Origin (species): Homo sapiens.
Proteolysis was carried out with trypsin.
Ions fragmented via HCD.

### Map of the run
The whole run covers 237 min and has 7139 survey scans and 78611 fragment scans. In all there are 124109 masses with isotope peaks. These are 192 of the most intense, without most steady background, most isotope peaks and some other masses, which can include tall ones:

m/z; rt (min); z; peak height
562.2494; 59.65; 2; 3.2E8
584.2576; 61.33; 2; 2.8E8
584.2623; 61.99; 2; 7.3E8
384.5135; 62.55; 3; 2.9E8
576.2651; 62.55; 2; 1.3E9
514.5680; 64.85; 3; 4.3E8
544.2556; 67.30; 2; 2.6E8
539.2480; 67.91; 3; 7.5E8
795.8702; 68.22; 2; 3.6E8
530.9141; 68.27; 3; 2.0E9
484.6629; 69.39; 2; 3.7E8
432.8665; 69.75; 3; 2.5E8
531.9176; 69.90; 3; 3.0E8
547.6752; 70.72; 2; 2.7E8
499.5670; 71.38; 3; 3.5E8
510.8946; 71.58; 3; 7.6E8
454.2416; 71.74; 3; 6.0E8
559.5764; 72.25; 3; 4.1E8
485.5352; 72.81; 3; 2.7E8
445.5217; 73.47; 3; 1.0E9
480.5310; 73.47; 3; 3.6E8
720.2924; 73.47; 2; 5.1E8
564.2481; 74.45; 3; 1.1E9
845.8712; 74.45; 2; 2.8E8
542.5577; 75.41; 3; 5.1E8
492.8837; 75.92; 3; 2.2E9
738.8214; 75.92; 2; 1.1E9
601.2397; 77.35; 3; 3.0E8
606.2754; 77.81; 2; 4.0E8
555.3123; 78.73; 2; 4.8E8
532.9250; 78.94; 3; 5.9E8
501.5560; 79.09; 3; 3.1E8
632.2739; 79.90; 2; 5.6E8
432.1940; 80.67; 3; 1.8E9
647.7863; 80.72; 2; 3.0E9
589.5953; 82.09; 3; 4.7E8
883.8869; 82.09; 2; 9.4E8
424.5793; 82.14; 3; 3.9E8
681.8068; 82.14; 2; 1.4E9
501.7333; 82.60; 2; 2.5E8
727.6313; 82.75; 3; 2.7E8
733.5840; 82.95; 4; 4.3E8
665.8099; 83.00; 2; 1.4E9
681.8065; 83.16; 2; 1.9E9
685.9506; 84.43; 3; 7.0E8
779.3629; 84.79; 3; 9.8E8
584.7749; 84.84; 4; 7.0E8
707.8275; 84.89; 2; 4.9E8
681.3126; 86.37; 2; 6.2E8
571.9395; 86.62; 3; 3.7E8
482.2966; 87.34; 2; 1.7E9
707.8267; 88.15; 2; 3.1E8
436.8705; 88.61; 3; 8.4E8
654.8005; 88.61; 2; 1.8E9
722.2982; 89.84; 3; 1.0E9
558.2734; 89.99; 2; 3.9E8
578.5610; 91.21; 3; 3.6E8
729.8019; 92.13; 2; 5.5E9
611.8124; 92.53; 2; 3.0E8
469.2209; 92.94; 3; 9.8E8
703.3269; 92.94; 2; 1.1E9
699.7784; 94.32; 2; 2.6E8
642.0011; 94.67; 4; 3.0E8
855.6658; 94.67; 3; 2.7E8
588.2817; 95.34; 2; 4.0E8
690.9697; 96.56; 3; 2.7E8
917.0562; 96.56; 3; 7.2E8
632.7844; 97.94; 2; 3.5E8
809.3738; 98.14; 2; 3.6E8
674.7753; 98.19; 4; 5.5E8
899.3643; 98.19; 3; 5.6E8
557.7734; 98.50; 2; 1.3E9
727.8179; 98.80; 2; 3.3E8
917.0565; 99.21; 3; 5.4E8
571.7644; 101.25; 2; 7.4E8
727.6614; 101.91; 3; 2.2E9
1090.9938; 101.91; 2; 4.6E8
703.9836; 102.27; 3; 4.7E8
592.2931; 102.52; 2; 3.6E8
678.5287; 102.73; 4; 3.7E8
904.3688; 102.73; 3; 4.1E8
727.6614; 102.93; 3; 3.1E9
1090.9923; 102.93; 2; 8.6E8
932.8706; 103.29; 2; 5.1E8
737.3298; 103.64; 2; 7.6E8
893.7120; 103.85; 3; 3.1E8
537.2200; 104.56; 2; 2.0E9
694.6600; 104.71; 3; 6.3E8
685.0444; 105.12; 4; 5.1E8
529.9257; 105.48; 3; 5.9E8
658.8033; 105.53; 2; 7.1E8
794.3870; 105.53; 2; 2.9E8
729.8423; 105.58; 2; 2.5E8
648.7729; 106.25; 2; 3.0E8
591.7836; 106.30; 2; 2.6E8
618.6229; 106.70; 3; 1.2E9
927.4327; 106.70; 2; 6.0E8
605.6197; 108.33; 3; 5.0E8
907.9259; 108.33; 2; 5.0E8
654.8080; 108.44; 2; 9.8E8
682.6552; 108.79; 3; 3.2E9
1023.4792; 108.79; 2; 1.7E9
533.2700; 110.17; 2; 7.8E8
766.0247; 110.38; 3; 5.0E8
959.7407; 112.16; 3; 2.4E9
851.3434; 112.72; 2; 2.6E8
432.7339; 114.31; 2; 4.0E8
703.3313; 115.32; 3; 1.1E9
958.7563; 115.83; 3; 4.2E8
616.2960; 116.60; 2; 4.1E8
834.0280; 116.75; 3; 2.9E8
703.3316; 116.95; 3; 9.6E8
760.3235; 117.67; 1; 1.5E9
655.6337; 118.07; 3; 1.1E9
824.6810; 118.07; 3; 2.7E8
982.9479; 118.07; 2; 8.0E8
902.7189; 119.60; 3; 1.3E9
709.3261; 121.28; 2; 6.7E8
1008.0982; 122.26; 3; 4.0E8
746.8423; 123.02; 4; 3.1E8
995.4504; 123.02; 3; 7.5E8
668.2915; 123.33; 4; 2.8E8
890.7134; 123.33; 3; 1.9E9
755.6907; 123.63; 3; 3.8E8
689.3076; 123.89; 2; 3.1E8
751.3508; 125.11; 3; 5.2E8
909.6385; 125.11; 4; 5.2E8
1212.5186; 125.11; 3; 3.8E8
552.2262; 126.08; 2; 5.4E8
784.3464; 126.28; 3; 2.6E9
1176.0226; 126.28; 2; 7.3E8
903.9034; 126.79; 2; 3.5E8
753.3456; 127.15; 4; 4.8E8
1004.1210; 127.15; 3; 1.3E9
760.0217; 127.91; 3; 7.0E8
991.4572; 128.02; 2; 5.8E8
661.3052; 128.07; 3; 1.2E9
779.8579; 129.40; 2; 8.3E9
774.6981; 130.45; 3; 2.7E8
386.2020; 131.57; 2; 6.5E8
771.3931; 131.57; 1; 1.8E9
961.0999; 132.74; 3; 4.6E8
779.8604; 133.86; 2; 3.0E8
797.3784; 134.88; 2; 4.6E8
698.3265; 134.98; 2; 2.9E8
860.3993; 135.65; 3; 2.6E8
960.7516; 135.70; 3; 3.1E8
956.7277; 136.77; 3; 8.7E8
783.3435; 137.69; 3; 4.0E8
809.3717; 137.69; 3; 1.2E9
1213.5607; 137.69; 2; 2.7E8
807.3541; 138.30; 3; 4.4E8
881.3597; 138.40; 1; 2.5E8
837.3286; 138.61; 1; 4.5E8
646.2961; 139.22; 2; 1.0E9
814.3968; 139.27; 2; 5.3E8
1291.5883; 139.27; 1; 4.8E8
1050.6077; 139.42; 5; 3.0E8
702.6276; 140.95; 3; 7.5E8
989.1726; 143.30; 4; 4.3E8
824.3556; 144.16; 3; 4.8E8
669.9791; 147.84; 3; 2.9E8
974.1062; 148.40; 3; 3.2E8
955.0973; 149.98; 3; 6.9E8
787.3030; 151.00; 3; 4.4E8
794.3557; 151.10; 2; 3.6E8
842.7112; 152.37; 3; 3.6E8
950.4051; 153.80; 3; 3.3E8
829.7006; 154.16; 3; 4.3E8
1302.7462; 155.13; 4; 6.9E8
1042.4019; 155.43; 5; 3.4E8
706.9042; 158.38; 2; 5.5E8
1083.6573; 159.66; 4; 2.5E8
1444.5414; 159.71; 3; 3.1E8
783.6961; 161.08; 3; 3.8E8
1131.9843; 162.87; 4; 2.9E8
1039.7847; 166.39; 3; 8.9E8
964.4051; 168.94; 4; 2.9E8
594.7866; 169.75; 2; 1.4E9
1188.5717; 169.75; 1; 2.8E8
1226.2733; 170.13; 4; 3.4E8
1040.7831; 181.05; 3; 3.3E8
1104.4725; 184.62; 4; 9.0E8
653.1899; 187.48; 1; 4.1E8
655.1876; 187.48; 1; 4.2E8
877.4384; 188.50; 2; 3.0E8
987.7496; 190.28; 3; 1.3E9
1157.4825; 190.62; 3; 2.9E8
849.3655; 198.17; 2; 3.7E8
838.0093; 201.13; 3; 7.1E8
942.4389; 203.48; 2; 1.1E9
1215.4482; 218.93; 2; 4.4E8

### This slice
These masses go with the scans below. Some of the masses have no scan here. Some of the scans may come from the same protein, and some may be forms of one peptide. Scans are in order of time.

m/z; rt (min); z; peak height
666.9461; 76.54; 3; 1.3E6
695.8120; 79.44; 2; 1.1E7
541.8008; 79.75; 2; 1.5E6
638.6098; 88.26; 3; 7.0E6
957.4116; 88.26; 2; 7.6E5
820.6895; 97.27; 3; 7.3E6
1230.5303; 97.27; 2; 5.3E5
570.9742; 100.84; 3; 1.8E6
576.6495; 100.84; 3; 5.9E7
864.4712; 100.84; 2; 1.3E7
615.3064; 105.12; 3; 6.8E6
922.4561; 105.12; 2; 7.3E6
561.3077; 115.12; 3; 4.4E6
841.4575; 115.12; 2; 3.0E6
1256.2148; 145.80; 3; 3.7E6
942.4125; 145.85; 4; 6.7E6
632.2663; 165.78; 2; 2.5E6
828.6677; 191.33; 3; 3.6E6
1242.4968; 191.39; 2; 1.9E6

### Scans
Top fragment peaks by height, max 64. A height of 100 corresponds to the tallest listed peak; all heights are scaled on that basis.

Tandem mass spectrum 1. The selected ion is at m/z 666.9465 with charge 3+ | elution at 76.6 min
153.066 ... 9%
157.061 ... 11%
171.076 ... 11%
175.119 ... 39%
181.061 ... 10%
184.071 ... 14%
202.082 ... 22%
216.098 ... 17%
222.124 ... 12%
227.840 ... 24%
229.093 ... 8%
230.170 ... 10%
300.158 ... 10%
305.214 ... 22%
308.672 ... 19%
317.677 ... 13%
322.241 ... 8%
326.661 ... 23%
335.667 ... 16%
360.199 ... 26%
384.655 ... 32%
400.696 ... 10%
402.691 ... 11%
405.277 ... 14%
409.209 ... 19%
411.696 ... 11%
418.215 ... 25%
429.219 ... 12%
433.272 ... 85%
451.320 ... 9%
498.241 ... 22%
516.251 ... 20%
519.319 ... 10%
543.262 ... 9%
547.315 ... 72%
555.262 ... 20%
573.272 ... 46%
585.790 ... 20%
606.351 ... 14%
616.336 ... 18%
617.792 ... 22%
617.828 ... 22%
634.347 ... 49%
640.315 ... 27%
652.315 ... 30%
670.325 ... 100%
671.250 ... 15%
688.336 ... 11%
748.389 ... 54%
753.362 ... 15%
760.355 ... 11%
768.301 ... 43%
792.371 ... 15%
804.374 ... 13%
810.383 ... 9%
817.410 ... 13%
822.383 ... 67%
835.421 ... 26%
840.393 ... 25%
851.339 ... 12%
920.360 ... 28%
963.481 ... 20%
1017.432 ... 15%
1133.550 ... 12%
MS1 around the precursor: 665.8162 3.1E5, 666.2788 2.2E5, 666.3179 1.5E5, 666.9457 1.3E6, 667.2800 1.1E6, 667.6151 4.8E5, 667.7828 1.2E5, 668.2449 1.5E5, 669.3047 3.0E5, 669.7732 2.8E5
Leading candidate: (tmtpro)-QNSNSQST(ph)PGSS(ph)GQR (80%); alternatively (tmtpro)-QNSNSQS(ph)TPGSS(ph)GQR (15%)
From: Nuclear envelope pore membrane protein POM 121 (POM121, Q96HA1) (or a close relative)
Annotated peaks under the best match: 175.119 [y1], 360.199 [y3], 671.250 [y6], 768.301 [y7], 384.655 [y7++], 433.272 [b1], 547.315 [b2], 634.347 [b3], 748.389 [b4], 835.421 [b5], 963.481 [b6], 429.219 [y4-H3PO4], 516.251 [y5-H3PO4], 573.272 [y6-H3PO4], 670.325 [y7-H3PO4], 335.667 [y7-H3PO4++], 851.339 [y8-H3PO4], 616.336 [b3-H2O], 817.410 [b5-H2O], 1133.550 [b8-H3PO4], 405.277 [a1], 519.319 [a2], 606.351 [a3], 184.071 [internal-NS-H2O], 202.082 [internal-NS], 216.098 [internal-SQ], 305.214 [cleaved tag]

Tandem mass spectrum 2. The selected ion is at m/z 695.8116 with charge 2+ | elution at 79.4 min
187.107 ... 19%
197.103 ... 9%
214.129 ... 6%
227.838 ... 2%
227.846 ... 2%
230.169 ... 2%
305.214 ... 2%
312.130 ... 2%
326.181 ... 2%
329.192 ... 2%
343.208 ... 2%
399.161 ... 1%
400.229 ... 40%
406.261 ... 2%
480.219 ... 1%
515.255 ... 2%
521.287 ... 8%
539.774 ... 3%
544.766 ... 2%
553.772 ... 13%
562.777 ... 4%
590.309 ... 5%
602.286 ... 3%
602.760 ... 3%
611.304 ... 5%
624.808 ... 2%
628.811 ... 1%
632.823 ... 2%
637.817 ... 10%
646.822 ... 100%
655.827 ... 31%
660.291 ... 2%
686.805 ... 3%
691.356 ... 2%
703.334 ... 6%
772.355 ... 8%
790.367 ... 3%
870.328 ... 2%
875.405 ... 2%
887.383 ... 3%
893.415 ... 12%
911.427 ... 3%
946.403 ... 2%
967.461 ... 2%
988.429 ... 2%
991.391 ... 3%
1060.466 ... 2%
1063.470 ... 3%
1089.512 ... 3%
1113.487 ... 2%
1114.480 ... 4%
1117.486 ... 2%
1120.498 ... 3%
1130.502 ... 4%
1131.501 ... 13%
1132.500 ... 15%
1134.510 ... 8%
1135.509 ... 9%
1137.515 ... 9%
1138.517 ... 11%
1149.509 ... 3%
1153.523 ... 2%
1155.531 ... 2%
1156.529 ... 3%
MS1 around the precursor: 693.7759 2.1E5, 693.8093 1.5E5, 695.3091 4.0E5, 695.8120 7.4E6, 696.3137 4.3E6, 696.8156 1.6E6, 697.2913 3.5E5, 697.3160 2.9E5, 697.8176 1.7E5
Leading candidate: (tmtpro)-TDS(ph)TSDGRPA (98%)
From: Cytoplasmic dynein 1 heavy chain 1 (DYNC1H1, Q14204)
Annotated peaks: 187.107 [y2], 343.208 [y3], 400.229 [y4], 515.255 [y5], 602.286 [y6], 703.334 [y7], 870.328 [y8], 406.261 [b1], 521.287 [b2], 991.391 [b6], 602.760 [b8++], 326.181 [y3-NH3], 772.355 [y8-H3PO4], 887.383 [y9-H3PO4], 590.309 [b3-H3PO4], 691.356 [b4-H3PO4], 893.415 [b6-H3PO4], 553.772 [b8-H3PO4++], 660.291 [a3], 646.822 [precursor-H3PO4++], 686.805 [precursor-H2O++], 214.129 [internal-GR], 305.214 [cleaved tag]

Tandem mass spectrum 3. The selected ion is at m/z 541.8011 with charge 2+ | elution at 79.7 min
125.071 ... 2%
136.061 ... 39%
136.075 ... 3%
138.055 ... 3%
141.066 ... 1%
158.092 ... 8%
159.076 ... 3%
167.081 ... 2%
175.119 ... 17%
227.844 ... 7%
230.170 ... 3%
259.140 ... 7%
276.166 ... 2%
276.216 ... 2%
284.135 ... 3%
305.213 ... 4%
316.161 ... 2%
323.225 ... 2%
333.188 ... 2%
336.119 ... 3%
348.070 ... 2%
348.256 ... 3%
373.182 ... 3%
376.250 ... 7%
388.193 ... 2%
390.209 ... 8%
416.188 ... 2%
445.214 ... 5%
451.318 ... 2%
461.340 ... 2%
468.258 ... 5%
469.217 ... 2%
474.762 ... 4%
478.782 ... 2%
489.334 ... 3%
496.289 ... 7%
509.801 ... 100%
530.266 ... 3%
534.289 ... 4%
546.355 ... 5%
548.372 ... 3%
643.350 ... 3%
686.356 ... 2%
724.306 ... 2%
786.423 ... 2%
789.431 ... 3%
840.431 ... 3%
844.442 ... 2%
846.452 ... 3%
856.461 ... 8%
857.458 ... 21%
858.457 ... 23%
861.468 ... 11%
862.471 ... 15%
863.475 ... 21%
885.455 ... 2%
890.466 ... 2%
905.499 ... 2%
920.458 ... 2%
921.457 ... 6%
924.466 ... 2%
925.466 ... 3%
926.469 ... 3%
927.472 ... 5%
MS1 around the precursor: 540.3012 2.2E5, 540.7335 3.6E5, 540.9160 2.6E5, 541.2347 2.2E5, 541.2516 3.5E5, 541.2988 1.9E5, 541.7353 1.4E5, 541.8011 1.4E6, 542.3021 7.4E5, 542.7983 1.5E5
Leading candidate: (tmtpro)-ALGM(ox)GGTR (99%)
From: Deoxynucleotidyltransferase terminal-interacting protein 1 (DNTTIP1, Q9H147)
Annotated peaks: 175.119 [y1], 276.166 [y2], 333.188 [y3], 390.209 [y4], 376.250 [b1], 489.334 [b2], 546.355 [b3], 158.092 [y1-NH3], 259.140 [y2-NH3], 316.161 [y3-NH3], 373.182 [y4-NH3], 530.266 [y6-CH4SO], 643.350 [y7-CH4SO], 789.431 [b6-H2O], 890.466 [b7-H2O], 348.256 [a1], 461.340 [a2], 509.801 [precursor-CH4SO++], 305.213 [cleaved tag]

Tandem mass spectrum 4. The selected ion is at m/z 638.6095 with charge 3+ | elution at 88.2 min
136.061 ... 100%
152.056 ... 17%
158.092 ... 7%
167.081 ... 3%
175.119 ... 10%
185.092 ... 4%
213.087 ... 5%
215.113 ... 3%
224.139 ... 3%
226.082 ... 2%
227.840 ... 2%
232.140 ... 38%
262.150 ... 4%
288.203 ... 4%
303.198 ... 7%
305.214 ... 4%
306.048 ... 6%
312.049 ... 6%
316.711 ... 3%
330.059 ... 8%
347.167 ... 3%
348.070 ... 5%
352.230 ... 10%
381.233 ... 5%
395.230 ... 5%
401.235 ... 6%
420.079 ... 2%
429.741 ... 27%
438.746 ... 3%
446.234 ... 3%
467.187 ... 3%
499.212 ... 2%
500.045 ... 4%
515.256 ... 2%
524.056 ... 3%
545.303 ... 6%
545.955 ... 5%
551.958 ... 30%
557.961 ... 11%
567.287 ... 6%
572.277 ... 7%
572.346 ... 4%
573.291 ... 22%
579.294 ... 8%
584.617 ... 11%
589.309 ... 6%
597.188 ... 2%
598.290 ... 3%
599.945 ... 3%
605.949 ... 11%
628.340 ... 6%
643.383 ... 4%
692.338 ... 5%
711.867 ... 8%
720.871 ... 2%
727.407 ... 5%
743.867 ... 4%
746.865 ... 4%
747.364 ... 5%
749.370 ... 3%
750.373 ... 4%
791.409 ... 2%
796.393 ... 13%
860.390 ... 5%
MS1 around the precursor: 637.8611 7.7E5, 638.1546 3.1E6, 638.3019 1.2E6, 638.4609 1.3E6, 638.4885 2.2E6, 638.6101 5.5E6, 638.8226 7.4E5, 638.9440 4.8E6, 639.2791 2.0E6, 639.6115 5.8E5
Leading candidate: (tmtpro)-RAGAES(ph)PTM(ox)S(ph)VDGR (85%); alternatively (tmtpro)-RAGAES(ph)PT(ph)M(ox)SVDGR (15%)
From: Zinc finger protein 217 (ZNF217, O75362)
Annotated peaks under the best match: 175.119 [y1], 232.140 [y2], 347.167 [y3], 446.234 [y4], 395.230 [b5++], 158.092 [y1-NH3], 215.113 [y2-NH3], 515.256 [y5-H3PO4], 860.390 [y8-H3PO4], 572.346 [b3-NH3], 643.383 [b4-NH3], 429.741 [b6-H3PO4++], 605.949 [precursor-H3PO4+++], 305.214 [cleaved tag]

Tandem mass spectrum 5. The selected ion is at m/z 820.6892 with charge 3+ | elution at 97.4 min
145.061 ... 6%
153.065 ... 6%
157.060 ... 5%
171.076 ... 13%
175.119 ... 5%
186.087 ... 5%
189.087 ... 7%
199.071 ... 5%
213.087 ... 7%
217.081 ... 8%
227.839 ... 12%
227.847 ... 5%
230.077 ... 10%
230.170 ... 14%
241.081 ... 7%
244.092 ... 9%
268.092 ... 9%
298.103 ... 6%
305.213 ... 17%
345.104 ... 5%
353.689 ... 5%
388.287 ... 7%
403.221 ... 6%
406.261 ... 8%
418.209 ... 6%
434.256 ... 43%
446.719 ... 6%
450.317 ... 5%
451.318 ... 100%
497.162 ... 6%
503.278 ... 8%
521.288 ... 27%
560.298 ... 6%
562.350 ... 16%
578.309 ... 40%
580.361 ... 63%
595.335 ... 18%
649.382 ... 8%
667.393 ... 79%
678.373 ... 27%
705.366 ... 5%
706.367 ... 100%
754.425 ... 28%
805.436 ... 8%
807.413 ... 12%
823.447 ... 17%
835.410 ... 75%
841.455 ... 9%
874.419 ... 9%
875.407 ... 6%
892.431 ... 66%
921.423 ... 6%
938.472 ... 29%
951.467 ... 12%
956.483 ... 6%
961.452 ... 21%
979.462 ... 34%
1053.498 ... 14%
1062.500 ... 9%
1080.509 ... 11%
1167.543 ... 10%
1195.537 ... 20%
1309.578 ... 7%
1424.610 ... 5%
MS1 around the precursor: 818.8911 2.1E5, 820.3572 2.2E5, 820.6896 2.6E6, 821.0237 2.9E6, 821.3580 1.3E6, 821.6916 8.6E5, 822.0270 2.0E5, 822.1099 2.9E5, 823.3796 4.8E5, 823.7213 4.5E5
Leading candidate: (tmtpro)-ESGQEGSTDNDDS(ph)SSEK(tmtpro) (95%)
From: Zinc finger protein 217 (ZNF217, O75362)
Annotated peaks: 451.318 [y1], 580.361 [y2], 667.393 [y3], 754.425 [y4], 921.423 [y5], 434.256 [b1], 521.288 [b2], 578.309 [b3], 706.367 [b4], 835.410 [b5], 892.431 [b6], 979.462 [b7], 1080.509 [b8], 1195.537 [b9], 1309.578 [b10], 1424.610 [b11], 562.350 [y2-H2O], 649.382 [y3-H2O], 823.447 [y5-H3PO4], 938.472 [y6-H3PO4], 1053.498 [y7-H3PO4], 1167.543 [y8-H3PO4], 503.278 [b2-H2O], 560.298 [b3-H2O], 874.419 [b6-H2O], 875.407 [b6-NH3], 961.452 [b7-H2O], 1062.500 [b8-H2O], 406.261 [a1], 678.373 [a4], 807.413 [a5], 951.467 [a7], 145.061 [internal-SG], 171.076 [internal-ST-H2O], 186.087 [internal-GQ], 189.087 [internal-ST], 199.071 [internal-TD-H2O], 217.081 [internal-TD], 230.077 [internal-DN], 345.104 [internal-DND], 305.213 [cleaved tag]

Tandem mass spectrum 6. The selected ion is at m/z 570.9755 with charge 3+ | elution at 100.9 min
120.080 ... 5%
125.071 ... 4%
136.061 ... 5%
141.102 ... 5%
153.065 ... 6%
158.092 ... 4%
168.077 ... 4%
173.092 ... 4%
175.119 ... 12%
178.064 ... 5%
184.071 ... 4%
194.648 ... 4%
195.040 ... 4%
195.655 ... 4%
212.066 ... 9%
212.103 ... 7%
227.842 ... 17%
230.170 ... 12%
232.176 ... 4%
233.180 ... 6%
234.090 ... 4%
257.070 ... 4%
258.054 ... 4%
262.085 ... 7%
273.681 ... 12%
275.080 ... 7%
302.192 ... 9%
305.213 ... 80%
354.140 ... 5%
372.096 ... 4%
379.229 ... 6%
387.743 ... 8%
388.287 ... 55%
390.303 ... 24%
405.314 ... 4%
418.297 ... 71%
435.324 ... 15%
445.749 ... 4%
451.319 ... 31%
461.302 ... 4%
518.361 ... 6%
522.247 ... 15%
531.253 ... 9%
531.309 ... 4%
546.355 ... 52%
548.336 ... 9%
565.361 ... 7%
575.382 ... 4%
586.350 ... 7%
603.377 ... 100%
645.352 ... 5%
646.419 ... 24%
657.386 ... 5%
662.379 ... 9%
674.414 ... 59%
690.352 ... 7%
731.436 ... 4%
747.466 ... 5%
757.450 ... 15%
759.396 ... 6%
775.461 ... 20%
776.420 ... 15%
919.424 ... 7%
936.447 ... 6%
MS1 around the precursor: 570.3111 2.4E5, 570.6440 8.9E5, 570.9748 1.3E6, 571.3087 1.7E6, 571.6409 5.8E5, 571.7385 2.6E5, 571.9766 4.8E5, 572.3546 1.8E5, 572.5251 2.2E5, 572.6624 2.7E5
Leading candidate: (tmtpro)-LQGATC(cam)NN(-nh3)NK(tmtpro) (35%); alternatively (tmtpro)-LQGATC(cam)NNN(-nh3)K(tmtpro) (35%)
From: Cytoplasmic dynein 1 heavy chain 1 (DYNC1H1, Q14204), if the peptide is right
Annotated peaks under the best match: 451.319 [y1], 565.361 [y2], 662.379 [y3], 776.420 [y4], 936.447 [y5], 418.297 [b1], 546.355 [b2], 603.377 [b3], 674.414 [b4], 775.461 [b5], 548.336 [y2-NH3], 645.352 [y3-NH3], 759.396 [y4-NH3], 919.424 [y5-NH3], 586.350 [b3-NH3], 657.386 [b4-NH3], 757.450 [b5-H2O], 390.303 [a1], 518.361 [a2], 575.382 [a3], 646.419 [a4], 747.466 [a5], 173.092 [internal-AT], 184.071 [internal-NN(-nh3)-CO], 212.066 [internal-NN(-nh3)], 234.090 [internal-TC(cam)-CO], 262.085 [internal-TC(cam)], 275.080 [internal-C(cam)N], 372.096 [internal-C(cam)NN(-nh3)], 305.213 [cleaved tag]

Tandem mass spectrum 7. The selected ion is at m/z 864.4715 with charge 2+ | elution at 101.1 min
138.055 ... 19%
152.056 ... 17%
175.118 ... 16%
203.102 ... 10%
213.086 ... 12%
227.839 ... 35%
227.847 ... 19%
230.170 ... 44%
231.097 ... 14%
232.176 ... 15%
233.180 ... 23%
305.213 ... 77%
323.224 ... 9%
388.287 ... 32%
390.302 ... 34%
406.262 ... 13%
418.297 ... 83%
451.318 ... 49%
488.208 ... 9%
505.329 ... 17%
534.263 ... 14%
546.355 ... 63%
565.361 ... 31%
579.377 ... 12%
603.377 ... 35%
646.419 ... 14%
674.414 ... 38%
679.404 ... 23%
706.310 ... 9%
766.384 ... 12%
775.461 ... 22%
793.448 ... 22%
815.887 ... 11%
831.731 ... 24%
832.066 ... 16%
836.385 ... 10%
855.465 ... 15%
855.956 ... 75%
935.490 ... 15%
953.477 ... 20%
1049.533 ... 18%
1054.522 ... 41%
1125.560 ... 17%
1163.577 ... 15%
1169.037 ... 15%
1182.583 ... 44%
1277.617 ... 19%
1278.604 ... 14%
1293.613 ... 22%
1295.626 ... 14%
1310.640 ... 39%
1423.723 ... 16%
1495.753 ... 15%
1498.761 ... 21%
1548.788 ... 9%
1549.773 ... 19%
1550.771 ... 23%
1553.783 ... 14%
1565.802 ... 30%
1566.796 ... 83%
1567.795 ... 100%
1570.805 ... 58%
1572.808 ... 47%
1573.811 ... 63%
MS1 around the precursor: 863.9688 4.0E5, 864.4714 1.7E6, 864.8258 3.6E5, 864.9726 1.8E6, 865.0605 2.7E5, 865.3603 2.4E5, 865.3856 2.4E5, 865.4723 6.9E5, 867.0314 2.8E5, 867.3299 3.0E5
Leading candidate: (tmtpro)-LQGATC(cam)NNNK(tmtpro) (99%)
From: Cytoplasmic dynein 1 heavy chain 1 (DYNC1H1, Q14204)
Annotated peaks: 451.318 [y1], 565.361 [y2], 679.404 [y3], 793.448 [y4], 953.477 [y5], 1054.522 [y6], 1125.560 [y7], 1182.583 [y8], 1310.640 [y9], 418.297 [b1], 546.355 [b2], 603.377 [b3], 674.414 [b4], 775.461 [b5], 935.490 [b6], 1049.533 [b7], 1163.577 [b8], 1277.617 [b9], 1293.613 [y9-NH3], 390.302 [a1], 646.419 [a4], 855.465 [precursor-H2O++], 855.956 [precursor-NH3++], 305.213 [cleaved tag]

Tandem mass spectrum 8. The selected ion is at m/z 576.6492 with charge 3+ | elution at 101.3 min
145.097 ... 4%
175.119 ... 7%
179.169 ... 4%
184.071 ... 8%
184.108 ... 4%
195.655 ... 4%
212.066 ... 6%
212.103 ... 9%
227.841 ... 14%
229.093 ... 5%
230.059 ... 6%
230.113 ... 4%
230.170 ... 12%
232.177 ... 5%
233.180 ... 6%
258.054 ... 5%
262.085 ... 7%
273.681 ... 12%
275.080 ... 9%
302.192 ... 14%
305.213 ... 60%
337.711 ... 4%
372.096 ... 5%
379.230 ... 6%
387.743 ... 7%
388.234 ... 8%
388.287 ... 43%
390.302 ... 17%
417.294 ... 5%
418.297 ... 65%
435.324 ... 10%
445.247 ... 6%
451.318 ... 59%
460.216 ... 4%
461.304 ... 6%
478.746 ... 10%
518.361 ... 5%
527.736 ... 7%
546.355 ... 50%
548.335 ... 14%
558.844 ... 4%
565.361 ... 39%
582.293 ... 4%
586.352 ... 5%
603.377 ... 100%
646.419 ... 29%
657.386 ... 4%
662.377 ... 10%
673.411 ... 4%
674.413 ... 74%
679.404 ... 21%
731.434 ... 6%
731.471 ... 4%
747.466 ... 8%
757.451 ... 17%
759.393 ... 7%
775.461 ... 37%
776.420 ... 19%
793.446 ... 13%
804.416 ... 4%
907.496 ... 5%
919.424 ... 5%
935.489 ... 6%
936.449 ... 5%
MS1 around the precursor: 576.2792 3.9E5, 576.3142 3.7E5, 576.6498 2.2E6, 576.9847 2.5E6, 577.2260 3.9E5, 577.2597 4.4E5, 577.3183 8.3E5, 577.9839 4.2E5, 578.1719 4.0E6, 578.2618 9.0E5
The same neutral mass as scan 7, in a different charge state and at about the same time. Shared peaks include that scan's b3, b4, b5, b6, y1, y2, y3 and y4.
Leading candidate: (tmtpro)-LQGATC(cam)NNNK(tmtpro) (99%)
From: Cytoplasmic dynein 1 heavy chain 1 (DYNC1H1, Q14204)
Annotated peaks: 451.318 [y1], 565.361 [y2], 679.404 [y3], 793.446 [y4], 418.297 [b1], 546.355 [b2], 603.377 [b3], 674.413 [b4], 775.461 [b5], 935.489 [b6], 548.335 [y2-NH3], 662.377 [y3-NH3], 776.420 [y4-NH3], 936.449 [y5-NH3], 586.352 [b3-NH3], 657.386 [b4-NH3], 757.451 [b5-H2O], 390.302 [a1], 518.361 [a2], 646.419 [a4], 747.466 [a5], 907.496 [a6], 212.103 [internal-GAT-H2O], 229.093 [internal-NN], 230.113 [internal-GAT], 262.085 [internal-TC(cam)], 275.080 [internal-C(cam)N], 305.213 [cleaved tag]

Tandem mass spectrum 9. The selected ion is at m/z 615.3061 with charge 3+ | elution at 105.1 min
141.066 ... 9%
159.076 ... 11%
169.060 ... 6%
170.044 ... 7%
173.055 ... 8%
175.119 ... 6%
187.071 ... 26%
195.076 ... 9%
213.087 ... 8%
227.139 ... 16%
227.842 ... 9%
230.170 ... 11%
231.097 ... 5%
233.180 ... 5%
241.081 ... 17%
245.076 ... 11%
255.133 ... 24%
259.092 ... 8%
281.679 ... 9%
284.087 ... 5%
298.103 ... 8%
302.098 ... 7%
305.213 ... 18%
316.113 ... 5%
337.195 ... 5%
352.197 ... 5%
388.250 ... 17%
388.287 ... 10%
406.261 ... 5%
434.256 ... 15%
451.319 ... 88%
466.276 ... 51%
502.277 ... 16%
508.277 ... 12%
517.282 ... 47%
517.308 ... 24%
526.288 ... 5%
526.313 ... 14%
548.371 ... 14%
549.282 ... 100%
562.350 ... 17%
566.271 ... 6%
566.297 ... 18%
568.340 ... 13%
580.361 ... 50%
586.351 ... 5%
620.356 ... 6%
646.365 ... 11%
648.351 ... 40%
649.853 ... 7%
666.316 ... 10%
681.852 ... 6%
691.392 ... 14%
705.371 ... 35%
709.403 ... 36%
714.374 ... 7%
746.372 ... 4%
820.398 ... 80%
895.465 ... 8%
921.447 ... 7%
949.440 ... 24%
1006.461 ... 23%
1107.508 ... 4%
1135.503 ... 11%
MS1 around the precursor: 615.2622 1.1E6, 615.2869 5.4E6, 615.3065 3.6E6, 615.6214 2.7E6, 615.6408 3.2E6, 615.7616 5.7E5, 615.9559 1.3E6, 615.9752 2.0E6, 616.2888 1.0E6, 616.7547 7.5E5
Leading candidate: (tmtpro)-EDVGDEGEEEK(tmtpro) (99%)
From: Cytoplasmic dynein 1 heavy chain 1 (DYNC1H1, Q14204)
Annotated peaks: 451.319 [y1], 580.361 [y2], 709.403 [y3], 895.465 [y5], 434.256 [b1], 549.282 [b2], 648.351 [b3], 705.371 [b4], 820.398 [b5], 949.440 [b6], 1006.461 [b7], 1135.503 [b8], 562.350 [y2-H2O], 281.679 [y2-H2O++], 691.392 [y3-H2O], 406.261 [a1], 620.356 [a3], 921.447 [a6], 1107.508 [a8], 159.076 [internal-EG-CO], 169.060 [internal-EG-H2O], 173.055 [internal-GD], 187.071 [internal-EG], 231.097 [internal-EE-CO], 241.081 [internal-EE-H2O], 245.076 [internal-DE], 259.092 [internal-EE], 284.087 [internal-GDE-H2O], 298.103 [internal-EGE-H2O], 302.098 [internal-GDE], 316.113 [internal-EGE], 305.213 [cleaved tag]

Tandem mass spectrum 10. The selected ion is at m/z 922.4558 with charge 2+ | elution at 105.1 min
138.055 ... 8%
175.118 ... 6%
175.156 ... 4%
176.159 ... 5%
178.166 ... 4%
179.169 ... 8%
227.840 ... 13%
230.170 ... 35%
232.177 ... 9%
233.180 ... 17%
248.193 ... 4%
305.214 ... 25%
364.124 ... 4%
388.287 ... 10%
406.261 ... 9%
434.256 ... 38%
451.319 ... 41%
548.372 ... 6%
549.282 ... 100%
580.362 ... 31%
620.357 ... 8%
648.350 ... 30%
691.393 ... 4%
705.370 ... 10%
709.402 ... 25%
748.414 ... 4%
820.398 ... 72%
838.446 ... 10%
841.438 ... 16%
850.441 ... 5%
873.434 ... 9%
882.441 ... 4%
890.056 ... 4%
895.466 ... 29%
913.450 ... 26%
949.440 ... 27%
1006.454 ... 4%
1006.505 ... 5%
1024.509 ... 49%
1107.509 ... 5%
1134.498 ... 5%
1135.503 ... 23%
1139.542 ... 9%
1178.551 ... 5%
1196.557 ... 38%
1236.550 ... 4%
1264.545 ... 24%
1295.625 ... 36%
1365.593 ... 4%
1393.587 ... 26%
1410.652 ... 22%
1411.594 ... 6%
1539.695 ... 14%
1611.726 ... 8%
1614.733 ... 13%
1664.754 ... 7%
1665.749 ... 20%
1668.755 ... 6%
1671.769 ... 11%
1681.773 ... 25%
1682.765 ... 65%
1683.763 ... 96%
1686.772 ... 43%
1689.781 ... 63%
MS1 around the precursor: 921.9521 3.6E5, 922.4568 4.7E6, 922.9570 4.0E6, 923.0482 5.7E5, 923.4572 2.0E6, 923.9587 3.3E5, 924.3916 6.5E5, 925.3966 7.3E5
Same neutral mass as scan 9, in a different charge state and at about the same time. Shared peaks include that scan's b5, b6, b7, b8, y1, y2, y3 and y5.
Leading candidate: (tmtpro)-EDVGDEGEEEK(tmtpro) (99%)
From: Cytoplasmic dynein 1 heavy chain 1 (DYNC1H1, Q14204)
Annotated peaks: 451.319 [y1], 580.362 [y2], 709.402 [y3], 838.446 [y4], 895.466 [y5], 1024.509 [y6], 1139.542 [y7], 1196.557 [y8], 1295.625 [y9], 1410.652 [y10], 434.256 [b1], 549.282 [b2], 648.350 [b3], 705.370 [b4], 820.398 [b5], 949.440 [b6], 1006.454 [b7], 1135.503 [b8], 1264.545 [b9], 1393.587 [b10], 691.393 [y3-H2O], 1006.505 [y6-H2O], 1178.551 [y8-H2O], 406.261 [a1], 620.357 [a3], 1107.509 [a8], 1236.550 [a9], 1365.593 [a10], 913.450 [precursor-H2O++], 305.214 [cleaved tag]

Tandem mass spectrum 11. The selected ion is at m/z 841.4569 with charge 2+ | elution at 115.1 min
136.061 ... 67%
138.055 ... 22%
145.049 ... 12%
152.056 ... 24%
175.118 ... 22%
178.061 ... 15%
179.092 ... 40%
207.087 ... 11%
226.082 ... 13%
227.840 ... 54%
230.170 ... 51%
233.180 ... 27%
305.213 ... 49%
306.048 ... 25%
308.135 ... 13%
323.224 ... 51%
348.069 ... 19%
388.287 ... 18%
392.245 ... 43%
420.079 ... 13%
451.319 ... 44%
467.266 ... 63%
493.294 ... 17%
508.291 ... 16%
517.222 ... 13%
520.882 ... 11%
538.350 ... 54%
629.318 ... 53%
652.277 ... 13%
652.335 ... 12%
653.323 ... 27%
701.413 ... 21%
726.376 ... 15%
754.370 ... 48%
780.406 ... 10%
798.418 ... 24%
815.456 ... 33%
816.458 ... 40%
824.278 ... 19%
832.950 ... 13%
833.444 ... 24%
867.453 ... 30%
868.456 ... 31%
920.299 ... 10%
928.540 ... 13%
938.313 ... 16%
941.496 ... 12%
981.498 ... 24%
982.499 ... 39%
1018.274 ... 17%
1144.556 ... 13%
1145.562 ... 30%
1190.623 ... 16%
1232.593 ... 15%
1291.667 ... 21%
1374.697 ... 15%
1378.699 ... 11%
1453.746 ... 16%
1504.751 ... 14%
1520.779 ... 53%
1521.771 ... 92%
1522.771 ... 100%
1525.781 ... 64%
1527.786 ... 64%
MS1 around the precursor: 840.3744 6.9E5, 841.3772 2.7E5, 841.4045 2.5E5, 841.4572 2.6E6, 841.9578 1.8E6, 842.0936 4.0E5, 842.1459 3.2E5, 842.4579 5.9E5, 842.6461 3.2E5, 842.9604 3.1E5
Leading candidate: (tmtpro)-STC(cam)TINYSK(tmtpro) (99%)
From: Alpha-aminoadipic semialdehyde dehydrogenase (ALDH7A1, P49419)
Annotated peaks: 451.319 [y1], 538.350 [y2], 701.413 [y3], 815.456 [y4], 928.540 [y5], 392.245 [b1], 493.294 [b2], 653.323 [b3], 754.370 [b4], 867.453 [b5], 981.498 [b6], 1144.556 [b7], 726.376 [a4], 305.213 [cleaved tag], 868.456 [b5 isotope]

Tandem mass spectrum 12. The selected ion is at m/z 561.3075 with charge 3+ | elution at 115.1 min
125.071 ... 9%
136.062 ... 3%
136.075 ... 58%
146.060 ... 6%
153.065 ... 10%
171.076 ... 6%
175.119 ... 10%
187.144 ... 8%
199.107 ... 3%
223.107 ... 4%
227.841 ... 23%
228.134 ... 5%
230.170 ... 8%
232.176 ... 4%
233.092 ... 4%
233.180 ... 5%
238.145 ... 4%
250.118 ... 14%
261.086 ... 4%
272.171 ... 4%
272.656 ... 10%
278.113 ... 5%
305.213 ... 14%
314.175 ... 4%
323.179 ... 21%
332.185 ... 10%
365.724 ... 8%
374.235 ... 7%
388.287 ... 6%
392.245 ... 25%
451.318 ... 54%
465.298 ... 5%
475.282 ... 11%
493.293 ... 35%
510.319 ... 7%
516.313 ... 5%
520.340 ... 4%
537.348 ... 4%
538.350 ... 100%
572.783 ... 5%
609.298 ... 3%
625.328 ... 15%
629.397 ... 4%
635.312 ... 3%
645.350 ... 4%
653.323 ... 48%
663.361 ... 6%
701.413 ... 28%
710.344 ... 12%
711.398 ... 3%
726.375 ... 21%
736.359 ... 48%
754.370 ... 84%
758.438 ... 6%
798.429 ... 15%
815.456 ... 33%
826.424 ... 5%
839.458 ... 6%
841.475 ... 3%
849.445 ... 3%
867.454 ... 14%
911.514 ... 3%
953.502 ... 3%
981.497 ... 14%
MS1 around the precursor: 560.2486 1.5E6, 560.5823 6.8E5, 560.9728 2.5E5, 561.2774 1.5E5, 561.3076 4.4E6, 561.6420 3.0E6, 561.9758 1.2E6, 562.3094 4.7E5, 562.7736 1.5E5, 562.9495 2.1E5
The same neutral mass as scan 11, at another charge and at about the same time. Shared peaks include scan 11's b3, b4, b5, b6, y1, y2, y3 and y4.
Leading candidate: (tmtpro)-STC(cam)TINYSK(tmtpro) (99%)
From: Alpha-aminoadipic semialdehyde dehydrogenase (ALDH7A1, P49419)
Annotated peaks: 451.318 [y1], 538.350 [y2], 701.413 [y3], 815.456 [y4], 392.245 [b1], 493.293 [b2], 653.323 [b3], 754.370 [b4], 867.454 [b5], 981.497 [b6], 520.340 [y2-H2O], 798.429 [y4-NH3], 911.514 [y5-NH3], 475.282 [b2-H2O], 635.312 [b3-H2O], 736.359 [b4-H2O], 849.445 [b5-H2O], 465.298 [a2], 625.328 [a3], 726.375 [a4], 839.458 [a5], 953.502 [a6], 228.134 [internal-IN], 250.118 [internal-NY-CO], 278.113 [internal-NY], 136.075 [immonium Y], 305.213 [cleaved tag]

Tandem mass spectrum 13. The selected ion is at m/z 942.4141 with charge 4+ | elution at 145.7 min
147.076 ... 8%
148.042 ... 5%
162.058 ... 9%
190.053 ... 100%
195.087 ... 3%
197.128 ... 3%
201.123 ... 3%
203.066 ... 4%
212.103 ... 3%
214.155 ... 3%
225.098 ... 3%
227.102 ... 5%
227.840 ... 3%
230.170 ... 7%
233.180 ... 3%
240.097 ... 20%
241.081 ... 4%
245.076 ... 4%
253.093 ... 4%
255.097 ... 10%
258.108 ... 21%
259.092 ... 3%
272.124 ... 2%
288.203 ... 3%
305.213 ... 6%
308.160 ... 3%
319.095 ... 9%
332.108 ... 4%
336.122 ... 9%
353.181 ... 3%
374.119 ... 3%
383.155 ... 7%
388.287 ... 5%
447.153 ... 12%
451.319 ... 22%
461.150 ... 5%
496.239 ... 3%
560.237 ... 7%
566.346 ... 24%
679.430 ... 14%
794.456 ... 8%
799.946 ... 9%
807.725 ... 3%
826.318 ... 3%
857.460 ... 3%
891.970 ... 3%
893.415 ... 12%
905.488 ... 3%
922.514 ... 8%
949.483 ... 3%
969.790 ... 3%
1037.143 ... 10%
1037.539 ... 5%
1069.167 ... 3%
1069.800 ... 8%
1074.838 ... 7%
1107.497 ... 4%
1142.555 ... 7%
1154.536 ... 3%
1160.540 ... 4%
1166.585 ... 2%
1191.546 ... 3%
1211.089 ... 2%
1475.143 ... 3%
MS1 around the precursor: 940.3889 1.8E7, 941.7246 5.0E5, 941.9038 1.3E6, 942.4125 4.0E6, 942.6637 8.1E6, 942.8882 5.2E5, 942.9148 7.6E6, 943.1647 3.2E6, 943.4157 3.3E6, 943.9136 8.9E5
Leading candidate: (ac)-M(ox)EQLSDEEIDHGAEEDS(ph)DK(tmtpro)EDQDLDK(tmtpro) (99%)
From: Ras-associated and pleckstrin homology domains-containing protein 1 (RAPH1, Q70E73)
Annotated peaks: 451.319 [y1], 566.346 [y2], 679.430 [y3], 794.456 [y4], 922.514 [y5], 1037.539 [y6], 1166.585 [y7], 799.946 [y8++], 857.460 [y9++], 1191.546 [y15++], 1069.800 [y22+++], 1107.497 [y23+++], 190.053 [b1], 319.095 [b2], 447.153 [b3], 560.237 [b4], 905.488 [y5-NH3], 891.970 [y10-H3PO4++], 949.483 [y11-H3PO4++], 1142.555 [y15-H3PO4++], 1211.089 [y16-H3PO4++], 255.097 [b2-CH4SO], 383.155 [b3-CH4SO], 496.239 [b4-CH4SO], 162.058 [a1], 195.087 [internal-HG], 201.123 [internal-LS], 203.066 [internal-SD], 225.098 [internal-DH-CO], 240.097 [internal-EQ-H2O], 241.081 [internal-EE-H2O], 245.076 [internal-DE], 253.093 [internal-DH], 258.108 [internal-EQ], 259.092 [internal-EE], 332.108 [internal-SDE], 374.119 [internal-DEE], 461.150 [internal-SDEE], 305.213 [cleaved tag]

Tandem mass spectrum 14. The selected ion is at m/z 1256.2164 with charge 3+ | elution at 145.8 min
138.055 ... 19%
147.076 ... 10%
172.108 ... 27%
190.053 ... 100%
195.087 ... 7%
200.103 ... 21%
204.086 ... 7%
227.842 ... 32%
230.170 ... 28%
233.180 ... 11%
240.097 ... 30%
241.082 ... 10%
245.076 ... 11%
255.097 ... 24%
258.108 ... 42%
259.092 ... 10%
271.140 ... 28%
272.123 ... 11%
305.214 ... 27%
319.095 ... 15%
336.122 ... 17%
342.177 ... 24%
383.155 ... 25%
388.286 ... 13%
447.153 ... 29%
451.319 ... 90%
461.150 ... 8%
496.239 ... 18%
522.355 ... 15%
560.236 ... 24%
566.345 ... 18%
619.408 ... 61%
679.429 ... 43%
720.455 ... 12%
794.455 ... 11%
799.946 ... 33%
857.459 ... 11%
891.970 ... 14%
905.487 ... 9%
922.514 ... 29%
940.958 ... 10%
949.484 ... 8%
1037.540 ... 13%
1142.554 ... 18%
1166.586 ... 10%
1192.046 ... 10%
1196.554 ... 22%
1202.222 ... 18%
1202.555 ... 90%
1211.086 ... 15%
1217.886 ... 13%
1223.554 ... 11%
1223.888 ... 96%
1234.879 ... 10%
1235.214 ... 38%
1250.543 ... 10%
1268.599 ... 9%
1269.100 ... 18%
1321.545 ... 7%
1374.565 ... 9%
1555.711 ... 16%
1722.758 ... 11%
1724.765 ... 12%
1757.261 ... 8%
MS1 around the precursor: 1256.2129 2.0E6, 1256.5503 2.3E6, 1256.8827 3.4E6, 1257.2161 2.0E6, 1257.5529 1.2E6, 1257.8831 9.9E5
Same neutral mass as scan 13, in a different charge state and at about the same time. Shared peaks include scan 13's y2, y3, y4, y5, y6, y7, y8++ and y9++.
Leading candidate: (ac)-M(ox)EQLSDEEIDHGAEEDS(ph)DK(tmtpro)EDQDLDK(tmtpro) (99%)
From: Ras-associated and pleckstrin homology domains-containing protein 1 (RAPH1, Q70E73)
Annotated peaks: 451.319 [y1], 566.345 [y2], 679.429 [y3], 794.455 [y4], 922.514 [y5], 1037.540 [y6], 1166.586 [y7], 799.946 [y8++], 857.459 [y9++], 940.958 [y10++], 1724.765 [y24++], 190.053 [b1], 319.095 [b2], 447.153 [b3], 560.236 [b4], 905.487 [y5-NH3], 891.970 [y10-H3PO4++], 949.484 [y11-H3PO4++], 1142.554 [y15-H3PO4++], 1211.086 [y16-H3PO4++], 1268.599 [y17-H3PO4++], 255.097 [b2-CH4SO], 383.155 [b3-CH4SO], 496.239 [b4-CH4SO], 1321.545 [b11-CH4SO], 1223.554 [precursor-H3PO4+++], 1234.879 [precursor-CH4SO+++], 1250.543 [precursor-NH3+++], 240.097 [internal-GAE-H2O], 258.108 [internal-GAE], 461.150 [internal-SDEE], 305.214 [cleaved tag], 1235.214 [precursor-CH4SO+++ isotope], 1269.100 [y17-H3PO4++ isotope]

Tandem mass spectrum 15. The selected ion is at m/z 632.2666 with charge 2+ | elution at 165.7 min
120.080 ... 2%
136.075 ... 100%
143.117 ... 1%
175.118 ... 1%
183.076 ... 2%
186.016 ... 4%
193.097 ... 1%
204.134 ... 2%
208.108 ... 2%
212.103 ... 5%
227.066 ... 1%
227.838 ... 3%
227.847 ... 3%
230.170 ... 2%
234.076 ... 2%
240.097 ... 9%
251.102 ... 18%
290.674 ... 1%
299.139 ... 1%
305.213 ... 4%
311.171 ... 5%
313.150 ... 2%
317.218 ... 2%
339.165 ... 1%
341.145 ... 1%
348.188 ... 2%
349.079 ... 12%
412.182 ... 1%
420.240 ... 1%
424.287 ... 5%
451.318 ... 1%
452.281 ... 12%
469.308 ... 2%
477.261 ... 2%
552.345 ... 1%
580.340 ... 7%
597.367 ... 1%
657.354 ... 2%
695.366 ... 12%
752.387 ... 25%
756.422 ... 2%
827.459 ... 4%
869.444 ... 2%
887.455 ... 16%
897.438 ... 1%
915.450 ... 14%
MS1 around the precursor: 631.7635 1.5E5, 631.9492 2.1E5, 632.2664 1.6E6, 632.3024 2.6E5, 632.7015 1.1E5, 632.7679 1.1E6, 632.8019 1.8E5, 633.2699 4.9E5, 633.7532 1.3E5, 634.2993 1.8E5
Leading candidate: (tmtpro)-FQDGYYS(ph) (98%)
From: ATP-dependent DNA/RNA helicase DHX36 (DHX36, Q9H2U1)
Annotated peaks: 186.016 [y1], 349.079 [y2], 452.281 [b1], 580.340 [b2], 695.366 [b3], 752.387 [b4], 915.450 [b5], 251.102 [y2-H3PO4], 897.438 [b5-H2O], 424.287 [a1], 552.345 [a2], 887.455 [a5], 120.080 [immonium F], 136.075 [immonium Y], 305.213 [cleaved tag]

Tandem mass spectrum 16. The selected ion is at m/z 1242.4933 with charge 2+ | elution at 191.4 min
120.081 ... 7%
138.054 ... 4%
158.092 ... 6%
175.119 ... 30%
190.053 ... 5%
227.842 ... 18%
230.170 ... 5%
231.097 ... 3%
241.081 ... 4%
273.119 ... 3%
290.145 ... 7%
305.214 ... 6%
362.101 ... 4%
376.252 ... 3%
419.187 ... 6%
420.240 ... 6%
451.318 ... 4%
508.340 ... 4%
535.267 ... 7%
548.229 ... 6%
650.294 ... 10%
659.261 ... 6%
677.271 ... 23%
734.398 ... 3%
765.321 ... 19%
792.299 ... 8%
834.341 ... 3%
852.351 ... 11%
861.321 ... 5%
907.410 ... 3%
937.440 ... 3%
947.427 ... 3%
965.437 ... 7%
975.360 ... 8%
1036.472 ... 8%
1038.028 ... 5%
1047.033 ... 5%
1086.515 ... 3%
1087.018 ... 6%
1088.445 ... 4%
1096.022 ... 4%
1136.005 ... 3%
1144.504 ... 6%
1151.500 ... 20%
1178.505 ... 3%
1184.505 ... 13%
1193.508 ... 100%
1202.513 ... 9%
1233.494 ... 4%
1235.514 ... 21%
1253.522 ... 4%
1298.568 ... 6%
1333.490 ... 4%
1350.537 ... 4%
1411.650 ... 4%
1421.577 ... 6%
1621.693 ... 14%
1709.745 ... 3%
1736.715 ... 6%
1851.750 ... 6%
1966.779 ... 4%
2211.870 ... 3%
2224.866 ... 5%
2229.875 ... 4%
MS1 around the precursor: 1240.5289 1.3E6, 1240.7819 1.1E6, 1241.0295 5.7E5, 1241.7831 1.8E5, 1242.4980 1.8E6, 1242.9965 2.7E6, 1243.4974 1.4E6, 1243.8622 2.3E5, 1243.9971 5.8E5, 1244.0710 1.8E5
Leading candidate: (tmtpro)-DDDDSIADFLNS(ph)DEEEDR (99%)
From: Zinc finger HIT domain-containing protein 3 (ZNHIT3, Q15649)
Annotated peaks: 175.119 [y1], 290.145 [y2], 419.187 [y3], 548.229 [y4], 677.271 [y5], 792.299 [y6], 1333.490 [y10], 975.360 [y16++], 420.240 [b1], 535.267 [b2], 650.294 [b3], 765.321 [b4], 852.351 [b5], 965.437 [b6], 1036.472 [b7], 1151.500 [b8], 1298.568 [b9], 1411.650 [b10], 158.092 [y1-NH3], 273.119 [y2-NH3], 659.261 [y5-H2O], 861.321 [y7-H3PO4], 1088.445 [y9-H3PO4], 1235.514 [y10-H3PO4], 1350.537 [y11-H3PO4], 1421.577 [y12-H3PO4], 1621.693 [y14-H3PO4], 1736.715 [y15-H3PO4], 1851.750 [y16-H3PO4], 1966.779 [y17-H3PO4], 834.341 [b5-H2O], 947.427 [b6-H2O], 1709.745 [b13-H3PO4], 937.440 [a6], 1193.508 [precursor-H3PO4++], 1233.494 [precursor-H2O++], 120.081 [immonium F], 305.214 [cleaved tag]

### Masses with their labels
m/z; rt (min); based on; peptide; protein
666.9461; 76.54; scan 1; (tmtpro)-QNSNSQST(ph)PGSS(ph)GQR (site uncertain); POM121 (or a close relative)
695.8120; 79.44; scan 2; (tmtpro)-TDS(ph)TSDGRPA; DYNC1H1
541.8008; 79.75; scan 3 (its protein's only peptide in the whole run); (tmtpro)-ALGM(ox)GGTR; DNTTIP1 (rests on one peptide)
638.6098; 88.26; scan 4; (tmtpro)-RAGAES(ph)PTM(ox)S(ph)VDGR (site uncertain); ZNF217
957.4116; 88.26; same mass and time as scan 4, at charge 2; (tmtpro)-RAGAES(ph)PTM(ox)S(ph)VDGR (site uncertain); ZNF217
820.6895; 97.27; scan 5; (tmtpro)-ESGQEGSTDNDDS(ph)SSEK(tmtpro); ZNF217
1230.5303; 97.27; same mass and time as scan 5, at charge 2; (tmtpro)-ESGQEGSTDNDDS(ph)SSEK(tmtpro); ZNF217
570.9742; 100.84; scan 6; (tmtpro)-LQGATC(cam)NN(-nh3)NK(tmtpro) (only a guess); DYNC1H1, if the peptide is right
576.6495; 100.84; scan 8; (tmtpro)-LQGATC(cam)NNNK(tmtpro); DYNC1H1
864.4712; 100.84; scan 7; (tmtpro)-LQGATC(cam)NNNK(tmtpro); DYNC1H1
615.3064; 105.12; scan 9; (tmtpro)-EDVGDEGEEEK(tmtpro); DYNC1H1
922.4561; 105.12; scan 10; (tmtpro)-EDVGDEGEEEK(tmtpro); DYNC1H1
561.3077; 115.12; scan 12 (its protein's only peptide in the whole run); (tmtpro)-STC(cam)TINYSK(tmtpro); ALDH7A1 (rests on one peptide)
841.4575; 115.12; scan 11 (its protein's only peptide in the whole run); (tmtpro)-STC(cam)TINYSK(tmtpro); ALDH7A1 (rests on one peptide)
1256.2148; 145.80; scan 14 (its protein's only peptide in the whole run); (ac)-M(ox)EQLSDEEIDHGAEEDS(ph)DK(tmtpro)EDQDLDK(tmtpro); RAPH1 (rests on one peptide)
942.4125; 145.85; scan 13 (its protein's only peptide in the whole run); (ac)-M(ox)EQLSDEEIDHGAEEDS(ph)DK(tmtpro)EDQDLDK(tmtpro); RAPH1 (rests on one peptide)
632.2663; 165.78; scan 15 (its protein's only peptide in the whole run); (tmtpro)-FQDGYYS(ph); DHX36 (rests on one peptide)
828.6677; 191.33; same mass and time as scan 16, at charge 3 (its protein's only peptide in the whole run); (tmtpro)-DDDDSIADFLNS(ph)DEEEDR; ZNHIT3 (rests on one peptide)
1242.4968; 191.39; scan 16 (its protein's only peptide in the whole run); (tmtpro)-DDDDSIADFLNS(ph)DEEEDR; ZNHIT3 (rests on one peptide)

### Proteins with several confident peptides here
- Scans 2, 7, 8, 9 and 10: 3 peptides of Cytoplasmic dynein 1 heavy chain 1 (DYNC1H1, Q14204). These scans cover residues 86-96, 4366-4375 and 4565-4574 of its 4646 residues. Scan 6 may belong here too.
- Scans 4 and 5: 2 peptides of Zinc finger protein 217 (ZNF217, O75362). These scans cover residues 315-331 and 402-415 of its 1048 residues.